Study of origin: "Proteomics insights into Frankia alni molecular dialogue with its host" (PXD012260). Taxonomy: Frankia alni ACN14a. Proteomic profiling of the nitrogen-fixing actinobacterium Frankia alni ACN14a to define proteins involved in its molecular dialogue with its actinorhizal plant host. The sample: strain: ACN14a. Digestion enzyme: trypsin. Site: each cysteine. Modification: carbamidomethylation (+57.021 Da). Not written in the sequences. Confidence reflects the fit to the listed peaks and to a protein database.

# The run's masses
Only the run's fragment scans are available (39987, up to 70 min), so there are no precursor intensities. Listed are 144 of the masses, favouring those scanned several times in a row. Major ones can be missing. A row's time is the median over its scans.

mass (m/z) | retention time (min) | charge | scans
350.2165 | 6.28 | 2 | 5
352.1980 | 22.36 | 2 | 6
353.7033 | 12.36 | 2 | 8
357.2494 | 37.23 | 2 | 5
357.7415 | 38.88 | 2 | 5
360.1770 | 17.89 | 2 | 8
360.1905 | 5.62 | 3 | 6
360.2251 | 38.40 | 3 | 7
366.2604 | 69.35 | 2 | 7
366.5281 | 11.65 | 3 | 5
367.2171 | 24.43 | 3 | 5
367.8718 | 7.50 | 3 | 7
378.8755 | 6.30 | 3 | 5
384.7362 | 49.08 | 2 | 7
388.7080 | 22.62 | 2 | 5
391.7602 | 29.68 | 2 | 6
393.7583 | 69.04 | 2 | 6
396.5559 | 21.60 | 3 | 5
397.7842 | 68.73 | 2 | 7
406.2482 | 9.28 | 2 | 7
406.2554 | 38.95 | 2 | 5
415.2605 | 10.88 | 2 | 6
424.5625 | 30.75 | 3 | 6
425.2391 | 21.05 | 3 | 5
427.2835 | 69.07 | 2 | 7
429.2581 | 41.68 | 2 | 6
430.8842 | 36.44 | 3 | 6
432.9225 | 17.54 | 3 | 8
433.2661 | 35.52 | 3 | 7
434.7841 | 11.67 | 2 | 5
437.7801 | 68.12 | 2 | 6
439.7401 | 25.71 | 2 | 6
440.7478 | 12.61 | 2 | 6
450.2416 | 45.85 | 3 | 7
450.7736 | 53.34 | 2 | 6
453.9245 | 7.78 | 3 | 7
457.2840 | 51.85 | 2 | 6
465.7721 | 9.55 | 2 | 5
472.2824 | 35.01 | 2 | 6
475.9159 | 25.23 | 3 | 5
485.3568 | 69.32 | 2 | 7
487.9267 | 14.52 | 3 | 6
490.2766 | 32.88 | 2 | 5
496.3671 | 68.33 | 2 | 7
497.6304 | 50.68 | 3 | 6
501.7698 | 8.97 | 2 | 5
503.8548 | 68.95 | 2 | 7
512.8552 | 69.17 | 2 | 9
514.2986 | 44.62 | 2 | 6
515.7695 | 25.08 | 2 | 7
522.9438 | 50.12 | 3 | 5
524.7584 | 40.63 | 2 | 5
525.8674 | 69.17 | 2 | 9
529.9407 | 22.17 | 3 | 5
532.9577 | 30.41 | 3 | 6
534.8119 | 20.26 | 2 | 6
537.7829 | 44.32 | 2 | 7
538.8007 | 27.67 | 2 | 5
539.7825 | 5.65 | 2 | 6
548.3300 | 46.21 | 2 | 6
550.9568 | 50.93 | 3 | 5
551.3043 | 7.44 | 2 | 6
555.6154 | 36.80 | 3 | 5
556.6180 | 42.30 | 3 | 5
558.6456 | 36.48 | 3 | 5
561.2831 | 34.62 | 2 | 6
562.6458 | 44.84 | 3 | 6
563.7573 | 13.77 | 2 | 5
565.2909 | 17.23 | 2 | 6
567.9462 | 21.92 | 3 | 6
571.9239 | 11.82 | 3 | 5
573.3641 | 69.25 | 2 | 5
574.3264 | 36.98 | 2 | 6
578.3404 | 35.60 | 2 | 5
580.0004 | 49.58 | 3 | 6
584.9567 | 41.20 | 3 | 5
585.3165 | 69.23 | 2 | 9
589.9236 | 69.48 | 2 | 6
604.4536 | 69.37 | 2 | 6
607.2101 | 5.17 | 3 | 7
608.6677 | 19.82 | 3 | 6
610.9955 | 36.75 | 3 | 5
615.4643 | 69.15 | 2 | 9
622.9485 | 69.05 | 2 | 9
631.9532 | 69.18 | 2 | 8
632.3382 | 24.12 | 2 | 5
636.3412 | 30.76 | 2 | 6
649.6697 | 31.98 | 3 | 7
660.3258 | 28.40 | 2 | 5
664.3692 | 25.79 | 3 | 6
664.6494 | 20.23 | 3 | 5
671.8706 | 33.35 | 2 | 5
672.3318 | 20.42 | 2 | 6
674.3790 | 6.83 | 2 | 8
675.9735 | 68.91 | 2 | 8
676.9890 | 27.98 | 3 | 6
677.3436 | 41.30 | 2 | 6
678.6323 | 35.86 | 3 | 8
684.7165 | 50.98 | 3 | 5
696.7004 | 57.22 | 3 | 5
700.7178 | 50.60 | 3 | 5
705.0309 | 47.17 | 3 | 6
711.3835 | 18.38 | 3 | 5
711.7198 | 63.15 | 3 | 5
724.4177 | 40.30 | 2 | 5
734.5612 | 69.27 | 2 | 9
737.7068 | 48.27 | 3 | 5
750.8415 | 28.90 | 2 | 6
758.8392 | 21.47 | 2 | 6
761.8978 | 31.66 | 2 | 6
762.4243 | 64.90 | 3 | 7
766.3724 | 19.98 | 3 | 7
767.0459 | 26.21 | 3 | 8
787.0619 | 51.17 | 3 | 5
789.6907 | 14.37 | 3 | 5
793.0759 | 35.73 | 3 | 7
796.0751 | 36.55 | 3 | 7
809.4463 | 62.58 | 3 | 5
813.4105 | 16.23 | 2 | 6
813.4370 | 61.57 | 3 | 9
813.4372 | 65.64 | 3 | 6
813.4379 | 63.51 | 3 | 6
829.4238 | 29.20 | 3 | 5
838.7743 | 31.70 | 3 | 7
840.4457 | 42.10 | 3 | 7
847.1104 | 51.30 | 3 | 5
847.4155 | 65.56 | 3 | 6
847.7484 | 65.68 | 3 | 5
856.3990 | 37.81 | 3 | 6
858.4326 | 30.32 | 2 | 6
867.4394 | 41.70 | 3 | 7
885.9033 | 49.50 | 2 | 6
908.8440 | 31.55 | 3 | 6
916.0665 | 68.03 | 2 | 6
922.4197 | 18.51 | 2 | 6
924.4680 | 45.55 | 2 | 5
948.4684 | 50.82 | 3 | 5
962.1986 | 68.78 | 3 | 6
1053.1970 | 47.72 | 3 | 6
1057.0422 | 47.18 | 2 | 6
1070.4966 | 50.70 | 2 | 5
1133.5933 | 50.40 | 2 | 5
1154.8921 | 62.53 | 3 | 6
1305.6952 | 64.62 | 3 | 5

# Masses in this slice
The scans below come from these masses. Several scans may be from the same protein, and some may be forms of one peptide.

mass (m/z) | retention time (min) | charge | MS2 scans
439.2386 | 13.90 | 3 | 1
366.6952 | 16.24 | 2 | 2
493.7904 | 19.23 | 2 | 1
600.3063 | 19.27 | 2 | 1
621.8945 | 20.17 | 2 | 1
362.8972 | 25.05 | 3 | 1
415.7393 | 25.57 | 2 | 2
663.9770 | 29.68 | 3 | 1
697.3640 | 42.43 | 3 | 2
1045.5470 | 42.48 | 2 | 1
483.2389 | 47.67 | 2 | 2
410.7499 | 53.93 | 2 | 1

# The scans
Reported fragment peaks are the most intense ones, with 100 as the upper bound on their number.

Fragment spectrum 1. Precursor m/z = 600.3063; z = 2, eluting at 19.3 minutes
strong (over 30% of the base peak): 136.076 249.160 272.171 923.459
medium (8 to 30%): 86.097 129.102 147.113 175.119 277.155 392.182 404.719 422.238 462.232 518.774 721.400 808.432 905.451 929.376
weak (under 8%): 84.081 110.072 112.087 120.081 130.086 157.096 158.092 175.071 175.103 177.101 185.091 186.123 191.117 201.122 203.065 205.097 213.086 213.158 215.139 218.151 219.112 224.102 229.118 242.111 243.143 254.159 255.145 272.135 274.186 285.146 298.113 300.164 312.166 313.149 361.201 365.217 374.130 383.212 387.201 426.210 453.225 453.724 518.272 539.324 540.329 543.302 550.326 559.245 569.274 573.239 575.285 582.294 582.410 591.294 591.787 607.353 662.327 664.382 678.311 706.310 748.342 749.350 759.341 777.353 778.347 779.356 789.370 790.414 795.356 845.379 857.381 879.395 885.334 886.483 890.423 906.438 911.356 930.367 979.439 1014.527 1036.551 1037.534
First choice: YLDSGGGKGFAK (99%)
Protein: Glycosyltransferase 2-like domain-containing protein (FRAAL6262, Q0RCE0)
Ions assigned: {"immonium Y": 136.076, "a2": 249.160, "y10": 923.459, "y9": 808.432, "b2": 277.155, "y8": 721.400, "immonium L/I": 86.097, "y1-H2O": 129.102, "y10++": 462.232, "y1": 147.113, "y9++": 404.719, "y4": 422.238, "b3": 392.182, "y11++": 518.774, "y10-H2O": 905.451, "immonium K-NH3": 84.081, "y7": 664.382, "y11": 1036.551, "y1-NH3": 130.086, "immonium F": 120.081, "y2": 218.151, "parent-H2O++": 591.294, "internal-FA-CO": 191.117, "y10-NH3": 906.438, "internal-LD": 229.118, "internal-GF-CO": 177.101, "y6": 607.353, "internal-FA": 219.112, "internal-DS": 203.065, "y2-NH3": 201.122, "internal-GK": 186.123, "y8++": 361.201, "y3": 365.217, "y10-NH3++": 453.724, "parent-NH3++": 591.787, "y5": 550.326, "internal-GGK": 243.143, "y9-H2O": 790.414, "internal-DS-CO": 175.071, "internal-GF": 205.097, "y10-H2O++": 453.225}

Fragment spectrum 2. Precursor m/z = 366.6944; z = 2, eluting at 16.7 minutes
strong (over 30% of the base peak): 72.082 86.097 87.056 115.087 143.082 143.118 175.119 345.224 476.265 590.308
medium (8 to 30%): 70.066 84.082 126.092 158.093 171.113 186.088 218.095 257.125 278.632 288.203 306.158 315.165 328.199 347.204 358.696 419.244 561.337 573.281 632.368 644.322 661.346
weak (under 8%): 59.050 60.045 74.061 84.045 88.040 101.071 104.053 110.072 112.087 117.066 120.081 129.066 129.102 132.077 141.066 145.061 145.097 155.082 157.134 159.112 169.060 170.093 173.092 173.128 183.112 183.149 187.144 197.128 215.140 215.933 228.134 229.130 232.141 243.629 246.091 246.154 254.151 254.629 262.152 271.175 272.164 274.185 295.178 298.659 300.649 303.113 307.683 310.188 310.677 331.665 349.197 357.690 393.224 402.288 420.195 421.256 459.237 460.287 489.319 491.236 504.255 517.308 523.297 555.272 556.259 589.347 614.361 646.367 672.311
First choice: AANMGIR (99%)
Protein: Glycosyltransferase 2-like domain-containing protein (FRAAL6262, Q0RCE0)
Ions assigned: {"a2": 115.087, "y5": 590.308, "b2": 143.082, "y1": 175.119, "y3": 345.224, "y4": 476.265, "immonium L/I": 86.097, "immonium N": 87.056, "y5-NH3": 573.281, "b3": 257.125, "y1-NH3": 158.093, "y2": 288.203, "internal-NM-CO": 218.095, "y6": 661.346, "y6-NH3": 644.322, "internal-AN": 186.088, "y3-NH3": 328.199, "internal-NM": 246.091, "immonium R-NH3": 112.087, "internal-NMG": 303.113, "y4-NH3": 459.237, "a3": 229.130, "y2-NH3": 271.175, "immonium M": 104.053, "parent-H2O++": 357.690}
Likely co-fragmented peptide: VATLTAR (2+), giving b2 171.113, y2 246.154, y3 347.204, y4 460.287, y5 561.337, y6 632.368

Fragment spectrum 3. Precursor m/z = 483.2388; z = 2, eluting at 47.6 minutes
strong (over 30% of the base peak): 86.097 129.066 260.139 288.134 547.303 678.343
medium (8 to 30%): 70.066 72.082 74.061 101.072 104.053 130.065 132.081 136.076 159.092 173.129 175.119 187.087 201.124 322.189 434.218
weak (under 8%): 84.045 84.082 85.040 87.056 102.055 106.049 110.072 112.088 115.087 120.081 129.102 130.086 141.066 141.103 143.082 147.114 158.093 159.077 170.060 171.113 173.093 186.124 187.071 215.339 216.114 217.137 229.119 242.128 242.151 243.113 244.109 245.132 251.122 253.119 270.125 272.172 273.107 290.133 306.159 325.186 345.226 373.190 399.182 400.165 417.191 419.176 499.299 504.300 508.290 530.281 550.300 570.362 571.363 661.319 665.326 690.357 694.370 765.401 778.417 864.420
First choice: TWMLQMR (99%)
Protein: Glycosyltransferase 2-like domain-containing protein (FRAAL6262, Q0RCE0)
Ions assigned: {"y5": 678.343, "a2": 260.139, "b2": 288.134, "immonium L/I": 86.097, "y4": 547.303, "y1": 175.119, "immonium W": 159.092, "a1": 74.061, "y3": 434.218, "immonium M": 104.053, "immonium Q": 101.072, "y2": 306.159, "immonium Q-NH3": 84.045, "internal-MLQ": 373.190, "y1-NH3": 158.093, "internal-ML-CO": 217.137, "y3-NH3": 417.191, "y5-NH3": 661.319, "internal-LQ": 242.151, "internal-ML": 245.132, "immonium R-NH3": 112.088, "y6": 864.420, "y4-NH3": 530.281, "b3": 419.176, "b2-H2O": 270.125}

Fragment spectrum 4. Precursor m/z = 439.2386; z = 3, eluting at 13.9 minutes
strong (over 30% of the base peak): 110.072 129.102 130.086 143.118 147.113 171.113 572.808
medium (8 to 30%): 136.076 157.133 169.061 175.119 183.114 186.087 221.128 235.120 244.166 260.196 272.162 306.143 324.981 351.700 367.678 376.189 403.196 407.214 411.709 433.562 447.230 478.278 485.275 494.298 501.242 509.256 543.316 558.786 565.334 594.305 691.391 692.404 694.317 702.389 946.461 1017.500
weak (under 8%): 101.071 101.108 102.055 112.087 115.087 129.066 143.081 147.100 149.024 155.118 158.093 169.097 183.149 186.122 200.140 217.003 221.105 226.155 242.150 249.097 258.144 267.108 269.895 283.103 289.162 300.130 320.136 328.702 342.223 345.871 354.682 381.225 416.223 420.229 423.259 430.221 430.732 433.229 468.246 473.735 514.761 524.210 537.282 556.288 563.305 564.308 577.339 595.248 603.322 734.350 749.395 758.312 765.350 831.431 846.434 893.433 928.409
First choice: KAVADEHAAYIK (99%)
Protein: Glycosyltransferase 2-like domain-containing protein (FRAAL6262, Q0RCE0)
Ions assigned: {"y1-H2O": 129.102, "y1": 147.113, "y1-NH3": 130.086, "immonium H": 110.072, "immonium Y": 136.076, "y5": 565.334, "b9++": 447.230, "y9++": 509.256, "y7-H2O++": 407.214, "b8++": 411.709, "y10++": 558.786, "parent-NH3+++": 433.562, "b2-NH3": 183.114, "b7++": 376.189, "y2": 260.196, "b7-NH3++": 367.678, "y9": 1017.500, "internal-AAY": 306.143, "y4": 494.298, "y6++": 351.700, "b5": 485.275, "b8-NH3++": 403.196, "y11++": 594.305, "y8": 946.461, "y6": 702.389, "y8++": 473.735, "y7++": 416.223, "immonium E": 102.055, "b5-NH3": 468.246, "y3": 423.259, "y7": 831.431, "b2": 200.140, "parent-H2O+++": 433.229, "b7-NH3": 734.350, "internal-AVA": 242.150, "a1": 101.108}

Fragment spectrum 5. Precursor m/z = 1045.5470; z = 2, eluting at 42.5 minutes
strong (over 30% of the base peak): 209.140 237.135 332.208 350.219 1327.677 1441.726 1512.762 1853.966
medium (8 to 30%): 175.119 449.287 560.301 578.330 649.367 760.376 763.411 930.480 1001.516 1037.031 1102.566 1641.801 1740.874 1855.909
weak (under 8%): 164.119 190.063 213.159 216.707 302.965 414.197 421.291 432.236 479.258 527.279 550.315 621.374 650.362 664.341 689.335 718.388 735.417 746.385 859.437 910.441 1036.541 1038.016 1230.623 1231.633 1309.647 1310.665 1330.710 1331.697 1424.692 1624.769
First choice: HVIVEANPQTAAVAEQWAR (99%)
Protein: Guanidinoacetate N-methyltransferase (FRAAL4941, Q0RG07)
Ions assigned: {"y12": 1327.677, "b2": 237.135, "a2": 209.140, "b3-H2O": 332.208, "b3": 350.219, "y17": 1853.966, "y13": 1441.726, "y14": 1512.762, "b7": 763.411, "y15": 1641.801, "y16": 1740.874, "b4": 449.287, "b5": 578.330, "b6": 649.367, "y10": 1102.566, "y6": 760.376, "y9": 1001.516, "y8": 930.480, "y1": 175.119, "parent-NH3++": 1037.031, "b12": 1231.633, "y7": 859.437, "y12++": 664.341, "a4": 421.291, "b7-NH3": 746.385, "y11": 1230.623, "a7": 735.417, "internal-VI": 213.159, "y15-NH3": 1624.769, "b13": 1330.710, "y5": 689.335, "y13-NH3": 1424.692, "y3": 432.236, "parent-H2O++": 1036.541, "internal-VEAN": 414.197, "a6": 621.374}

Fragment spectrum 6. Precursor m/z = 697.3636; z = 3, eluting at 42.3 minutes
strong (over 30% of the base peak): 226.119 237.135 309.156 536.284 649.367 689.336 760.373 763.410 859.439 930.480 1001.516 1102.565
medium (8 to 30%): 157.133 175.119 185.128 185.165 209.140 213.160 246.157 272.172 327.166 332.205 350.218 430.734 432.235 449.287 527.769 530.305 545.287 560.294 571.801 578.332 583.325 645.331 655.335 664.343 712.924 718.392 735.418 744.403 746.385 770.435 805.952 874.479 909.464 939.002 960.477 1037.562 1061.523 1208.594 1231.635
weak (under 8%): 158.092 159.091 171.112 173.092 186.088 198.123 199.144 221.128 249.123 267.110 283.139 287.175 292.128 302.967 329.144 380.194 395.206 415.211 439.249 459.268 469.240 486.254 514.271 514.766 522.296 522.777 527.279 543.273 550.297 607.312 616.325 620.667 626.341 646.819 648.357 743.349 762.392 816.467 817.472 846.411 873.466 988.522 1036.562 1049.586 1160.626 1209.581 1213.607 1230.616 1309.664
The same neutral mass as scan 5, in a different charge state and at about the same time. The peaks in common include that scan's y5, y6, y7, y8, y9, y10, y11 and y12++.
First choice: HVIVEANPQTAAVAEQWAR (99%)
Protein: Guanidinoacetate N-methyltransferase (FRAAL4941, Q0RG07)
Ions assigned: {"b7": 763.410, "y6": 760.373, "y7": 859.439, "y8": 930.480, "y10": 1102.565, "internal-PQ": 226.119, "y9": 1001.516, "b2": 237.135, "internal-PQT-H2O": 309.156, "y5": 689.336, "b10-H2O++": 536.284, "b6": 649.367, "y1": 175.119, "a2": 209.140, "b3": 350.218, "b11-H2O++": 571.801, "y4": 560.294, "b5": 578.332, "b4": 449.287, "internal-VI-CO": 185.165, "b3-H2O": 332.205, "b7-NH3": 746.385, "b10++": 545.287, "internal-PQT": 327.166, "internal-VI": 213.160, "a7": 735.418, "y2": 246.157, "y12-H2O++": 655.335, "y3": 432.235, "y12++": 664.343, "b8++": 430.734, "b12": 1231.635, "b9": 988.522, "internal-AN": 186.088, "internal-AV": 171.112, "y11-NH3": 1213.607, "internal-TA": 173.092, "internal-PQ-CO": 198.123, "b9-NH3++": 486.254, "y11": 1230.616, "b12++": 616.325, "y12-H2O": 1309.664, "y1-NH3": 158.092, "y6-NH3": 743.349, "immonium W": 159.091, "internal-ANP": 283.139, "internal-PQTAA": 469.240, "internal-AEQ": 329.144, "y3-NH3": 415.211}

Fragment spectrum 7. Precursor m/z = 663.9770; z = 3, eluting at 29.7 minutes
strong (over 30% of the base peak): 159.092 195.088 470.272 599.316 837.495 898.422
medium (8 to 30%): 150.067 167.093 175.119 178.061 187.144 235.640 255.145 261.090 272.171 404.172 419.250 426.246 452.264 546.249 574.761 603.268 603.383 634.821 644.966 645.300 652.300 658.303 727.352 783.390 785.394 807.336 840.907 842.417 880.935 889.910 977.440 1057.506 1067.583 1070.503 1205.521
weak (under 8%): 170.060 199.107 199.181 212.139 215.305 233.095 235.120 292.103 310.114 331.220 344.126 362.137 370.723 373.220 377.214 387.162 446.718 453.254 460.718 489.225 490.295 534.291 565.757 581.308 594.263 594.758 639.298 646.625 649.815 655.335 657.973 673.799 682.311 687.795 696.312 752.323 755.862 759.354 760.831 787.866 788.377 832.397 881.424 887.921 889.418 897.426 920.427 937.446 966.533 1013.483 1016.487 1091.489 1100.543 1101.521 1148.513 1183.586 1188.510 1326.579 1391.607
First choice: GHDDRPELGNGGWEPTPR (99%)
Protein: Glycosyltransferase 2-like domain-containing protein (FRAAL6262, Q0RCE0)
Ions assigned: {"y4": 470.272, "y16++": 898.422, "b2": 195.088, "y5": 599.316, "immonium W": 159.092, "y2": 272.171, "a2": 167.093, "y1": 175.119, "y15++": 840.907, "y7": 842.417, "y6": 785.394, "y16-NH3++": 889.910, "parent-NH3+++": 658.303, "b12": 1205.521, "y4-H2O": 452.264, "y17+++ isotope": 645.300, "y2-NH3": 255.145, "b12++": 603.268, "b7++": 404.172, "y10": 1070.503, "b7": 807.336, "b10++": 546.249, "y14++": 783.390, "b9": 977.440, "b11++": 574.761, "y4++": 235.640, "y17+++": 644.966, "y8-H2O": 881.424, "b10": 1091.489, "y16-H2O++": 889.418, "b8++": 460.718, "b14++": 760.831, "b3": 310.114, "y9": 1013.483, "b9++": 489.225, "b13++": 696.312, "y5-H2O": 581.308, "internal-DDR": 387.162, "b8": 920.427, "b12-NH3++": 594.758, "y3": 373.220, "b11": 1148.513, "y15-NH3++": 832.397, "b12-H2O++": 594.263, "b13-NH3++": 687.795, "internal-PT": 199.107, "b14-NH3++": 752.323, "b12-NH3": 1188.510, "b3-H2O": 292.103, "b13": 1391.607, "y11": 1183.586, "b11-H2O++": 565.757, "parent-H2O+++": 657.973}
Likely co-fragmented peptide: METEPHLLTTR (2+), giving b2 261.090, b3 362.137, y3 377.214, y4 490.295, y5 603.383, y7 837.495, y8 966.533, y9 1067.583

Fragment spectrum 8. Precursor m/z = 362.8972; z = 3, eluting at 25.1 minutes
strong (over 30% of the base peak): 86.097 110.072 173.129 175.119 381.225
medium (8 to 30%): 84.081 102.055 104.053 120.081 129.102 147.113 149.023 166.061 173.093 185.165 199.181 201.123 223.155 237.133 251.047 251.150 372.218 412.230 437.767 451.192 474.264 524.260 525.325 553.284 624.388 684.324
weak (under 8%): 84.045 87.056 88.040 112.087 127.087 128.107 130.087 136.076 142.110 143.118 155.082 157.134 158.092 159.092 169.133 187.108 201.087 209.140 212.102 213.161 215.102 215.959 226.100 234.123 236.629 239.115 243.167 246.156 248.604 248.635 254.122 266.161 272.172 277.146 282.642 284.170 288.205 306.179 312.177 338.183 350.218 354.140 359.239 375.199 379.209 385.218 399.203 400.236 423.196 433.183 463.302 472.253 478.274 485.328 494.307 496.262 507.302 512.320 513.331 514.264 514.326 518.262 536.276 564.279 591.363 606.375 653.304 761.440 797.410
First choice: VLLHVLGAHK (99%)
Protein: Glycosyltransferase 2-like domain-containing protein (FRAAL6262, Q0RCE0)
Ions assigned: {"immonium L/I": 86.097, "immonium H": 110.072, "y7++": 381.225, "a2": 185.165, "y6": 624.388, "y1-H2O": 129.102, "y1": 147.113, "immonium K-NH3": 84.081, "y8++": 437.767, "y4": 412.230, "y2": 284.170, "y1-NH3": 130.087, "internal-LHV": 350.218, "y7": 761.440, "b4": 463.302, "y2-H2O": 266.161, "b2": 213.161, "y3-NH3": 338.183, "internal-LGAH": 379.209, "y9++": 494.307}

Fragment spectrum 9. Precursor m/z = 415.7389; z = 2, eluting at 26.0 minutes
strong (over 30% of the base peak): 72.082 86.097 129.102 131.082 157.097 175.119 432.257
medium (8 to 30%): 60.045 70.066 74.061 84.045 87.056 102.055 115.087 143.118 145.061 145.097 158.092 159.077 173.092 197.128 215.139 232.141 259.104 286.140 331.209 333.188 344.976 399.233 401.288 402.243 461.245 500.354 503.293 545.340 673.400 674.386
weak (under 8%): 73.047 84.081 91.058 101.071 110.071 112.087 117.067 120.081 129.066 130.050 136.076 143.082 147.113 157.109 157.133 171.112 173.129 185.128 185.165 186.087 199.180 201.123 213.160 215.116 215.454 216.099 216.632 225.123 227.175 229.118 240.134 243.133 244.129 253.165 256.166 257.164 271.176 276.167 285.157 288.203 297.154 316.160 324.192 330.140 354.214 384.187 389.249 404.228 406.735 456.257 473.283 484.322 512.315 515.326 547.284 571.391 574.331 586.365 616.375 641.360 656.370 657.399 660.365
First choice: GVEIVTGR (99%)
Protein: Guanidinoacetate N-methyltransferase (FRAAL4941, Q0RG07)
Ions assigned: {"a2": 129.102, "immonium L/I": 86.097, "y4": 432.257, "b2": 157.097, "y1": 175.119, "immonium V": 72.082, "internal-TG-CO": 131.082, "y3": 333.188, "immonium E": 102.055, "y5": 545.340, "internal-TG": 159.077, "y6": 674.386, "b3": 286.140, "y1-NH3": 158.092, "immonium E-H2O": 84.045, "y2": 232.141, "internal-EI-CO": 215.139, "immonium T": 74.061, "y3-NH3": 316.160, "internal-EI": 243.133, "internal-IV-CO": 185.165, "immonium R-NH3": 112.087, "internal-VT": 201.123, "internal-VT-CO": 173.129, "parent-H2O++": 406.735, "y4++": 216.632, "internal-IV": 213.160, "y2-NH3": 215.116, "internal-EI-H2O": 225.123, "y1-H2O": 157.109, "internal-VE": 229.118}

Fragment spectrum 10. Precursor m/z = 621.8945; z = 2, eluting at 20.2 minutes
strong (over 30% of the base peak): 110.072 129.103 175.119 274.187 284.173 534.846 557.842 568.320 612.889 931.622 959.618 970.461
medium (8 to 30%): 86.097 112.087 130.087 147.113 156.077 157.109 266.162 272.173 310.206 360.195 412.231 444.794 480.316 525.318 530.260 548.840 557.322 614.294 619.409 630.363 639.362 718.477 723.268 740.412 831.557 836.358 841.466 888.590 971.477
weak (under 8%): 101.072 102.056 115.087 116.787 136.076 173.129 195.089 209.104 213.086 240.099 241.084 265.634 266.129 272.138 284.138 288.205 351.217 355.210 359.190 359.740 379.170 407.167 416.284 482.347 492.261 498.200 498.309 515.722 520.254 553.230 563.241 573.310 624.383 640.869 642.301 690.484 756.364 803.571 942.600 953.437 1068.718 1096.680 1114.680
Against scan 8, the neutral mass is about 156.10 Da heavier. The peaks in common include that scan's y1, y2, y4 and y6. Moved by the same mass: that scan's b4 to 619.409 (b5 here).
First choice: RVLLHVLGAHK (99%)
Protein: Glycosyltransferase 2-like domain-containing protein (FRAAL6262, Q0RCE0)
Ions assigned: {"immonium H": 110.072, "b9": 959.618, "parent-H2O++": 612.889, "y1-H2O": 129.103, "a9": 931.622, "y2": 284.173, "b8++": 444.794, "y1": 147.113, "b7": 831.557, "y2-H2O": 266.162, "y4": 412.231, "b6": 718.477, "b10++": 548.840, "b5++": 310.206, "b5": 619.409, "immonium L/I": 86.097, "y5": 525.318, "b8": 888.590, "b9++": 480.316, "y1-NH3": 130.087, "immonium R-NH3": 112.087, "a6": 690.484, "b4": 482.347, "b6++": 359.740, "y3": 355.210, "b10": 1096.680, "b9-NH3": 942.600, "y6": 624.383, "b7++": 416.284}

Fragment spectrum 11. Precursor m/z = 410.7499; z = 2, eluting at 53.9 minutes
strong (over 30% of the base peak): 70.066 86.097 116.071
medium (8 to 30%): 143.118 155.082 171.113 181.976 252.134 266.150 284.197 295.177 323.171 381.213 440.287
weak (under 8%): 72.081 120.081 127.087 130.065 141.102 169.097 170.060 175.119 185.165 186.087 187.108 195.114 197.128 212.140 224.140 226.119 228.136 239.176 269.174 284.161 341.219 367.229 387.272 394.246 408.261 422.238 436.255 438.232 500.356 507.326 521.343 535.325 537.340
First choice: GLLVGPPAP (99%)
Protein: Glycosyltransferase 2-like domain-containing protein (FRAAL6262, Q0RCE0)
Ions assigned: {"y1": 116.071, "immonium L/I": 86.097, "immonium P": 70.066, "a2": 143.118, "internal-GPPA": 323.171, "b2": 171.113, "b3": 284.197, "y4": 381.213, "y3-H2O": 266.150, "internal-GPP": 252.134, "internal-GP": 155.082, "b5": 440.287, "immonium V": 72.081, "y3": 284.161, "y2-H2O": 169.097, "internal-GP-CO": 127.087, "y5": 438.232, "internal-PP": 195.114, "y2": 187.108, "b6": 537.340}

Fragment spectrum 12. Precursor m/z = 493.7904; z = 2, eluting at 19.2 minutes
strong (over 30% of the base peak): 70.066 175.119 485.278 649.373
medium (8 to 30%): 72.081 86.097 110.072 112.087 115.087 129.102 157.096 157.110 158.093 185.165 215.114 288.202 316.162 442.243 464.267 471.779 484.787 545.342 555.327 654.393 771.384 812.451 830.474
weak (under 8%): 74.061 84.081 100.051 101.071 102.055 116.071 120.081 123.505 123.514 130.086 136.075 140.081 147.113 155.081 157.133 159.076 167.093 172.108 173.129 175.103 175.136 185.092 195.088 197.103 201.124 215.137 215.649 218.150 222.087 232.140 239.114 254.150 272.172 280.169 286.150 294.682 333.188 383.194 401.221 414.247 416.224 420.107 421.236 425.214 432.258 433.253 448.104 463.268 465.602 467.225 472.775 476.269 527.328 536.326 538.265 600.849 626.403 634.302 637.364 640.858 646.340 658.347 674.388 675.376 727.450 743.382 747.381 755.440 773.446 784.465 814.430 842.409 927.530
Against scan 9, the neutral mass is about 156.10 Da heavier. The peaks in common include scan 9's y1, y2, y3, y4, y5 and y6. Shifted by that mass: that scan's b3 to 442.243 (b4 here).
First choice: RGVEIVTGR (99%)
Protein: Guanidinoacetate N-methyltransferase (FRAAL4941, Q0RG07)
Ions assigned: {"parent-NH3++": 485.278, "y1": 175.119, "immonium L/I": 86.097, "y8": 830.474, "y1-NH3": 158.093, "immonium V": 72.081, "b6": 654.393, "immonium R-NH3": 112.087, "internal-GV-CO": 129.102, "y5": 545.342, "b5": 555.327, "y1-H2O": 157.110, "y3-NH3": 316.162, "internal-GV": 157.096, "b4": 442.243, "y2-NH3": 215.114, "parent-H2O++": 484.787, "y7": 773.446, "a6": 626.403, "b7": 755.440, "y6": 674.388, "y3": 333.188, "y2": 232.140, "immonium T": 74.061, "b4-NH3": 425.214, "b2-NH3": 197.103, "internal-VT-CO": 173.129, "y4": 432.258, "internal-TG": 159.076, "b6-NH3": 637.364, "immonium E": 102.055, "internal-VT": 201.124, "a7": 727.450, "y5-H2O": 527.328, "y4-H2O": 414.247}

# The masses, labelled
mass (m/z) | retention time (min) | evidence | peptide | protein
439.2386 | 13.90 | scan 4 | KAVADEHAAYIK | Glycosyltransferase 2-like domain-containing protein (Q0RCE0)
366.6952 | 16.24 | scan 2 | AANMGIR | Glycosyltransferase 2-like domain-containing protein (Q0RCE0)
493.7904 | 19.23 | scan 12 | RGVEIVTGR | Guanidinoacetate N-methyltransferase (Q0RG07)
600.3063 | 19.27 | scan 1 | YLDSGGGKGFAK | Glycosyltransferase 2-like domain-containing protein (Q0RCE0)
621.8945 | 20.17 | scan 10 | RVLLHVLGAHK | Glycosyltransferase 2-like domain-containing protein (Q0RCE0)
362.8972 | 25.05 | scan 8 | VLLHVLGAHK | Glycosyltransferase 2-like domain-containing protein (Q0RCE0)
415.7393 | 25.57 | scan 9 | GVEIVTGR | Guanidinoacetate N-methyltransferase (Q0RG07)
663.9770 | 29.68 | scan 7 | GHDDRPELGNGGWEPTPR | Glycosyltransferase 2-like domain-containing protein (Q0RCE0)
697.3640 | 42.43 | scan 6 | HVIVEANPQTAAVAEQWAR | Guanidinoacetate N-methyltransferase (Q0RG07)
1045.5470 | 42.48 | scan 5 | HVIVEANPQTAAVAEQWAR | Guanidinoacetate N-methyltransferase (Q0RG07)
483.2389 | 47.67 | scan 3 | TWMLQMR | Glycosyltransferase 2-like domain-containing protein (Q0RCE0)
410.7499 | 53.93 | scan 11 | GLLVGPPAP | Glycosyltransferase 2-like domain-containing protein (Q0RCE0)

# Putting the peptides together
- Scans 1, 2, 3, 4, 7, 8, 10 and 11: 8 peptides of Glycosyltransferase 2-like domain-containing protein (FRAAL6262, Q0RCE0). These scans cover residues 63-81, 124-152, 236-242 and 283-303 of its 303 residues.
- Scans 5, 6, 9 and 12: 3 peptides of Guanidinoacetate N-methyltransferase (FRAAL4941, Q0RG07). These scans cover residues 121-139 and 144-152 of its 264 residues.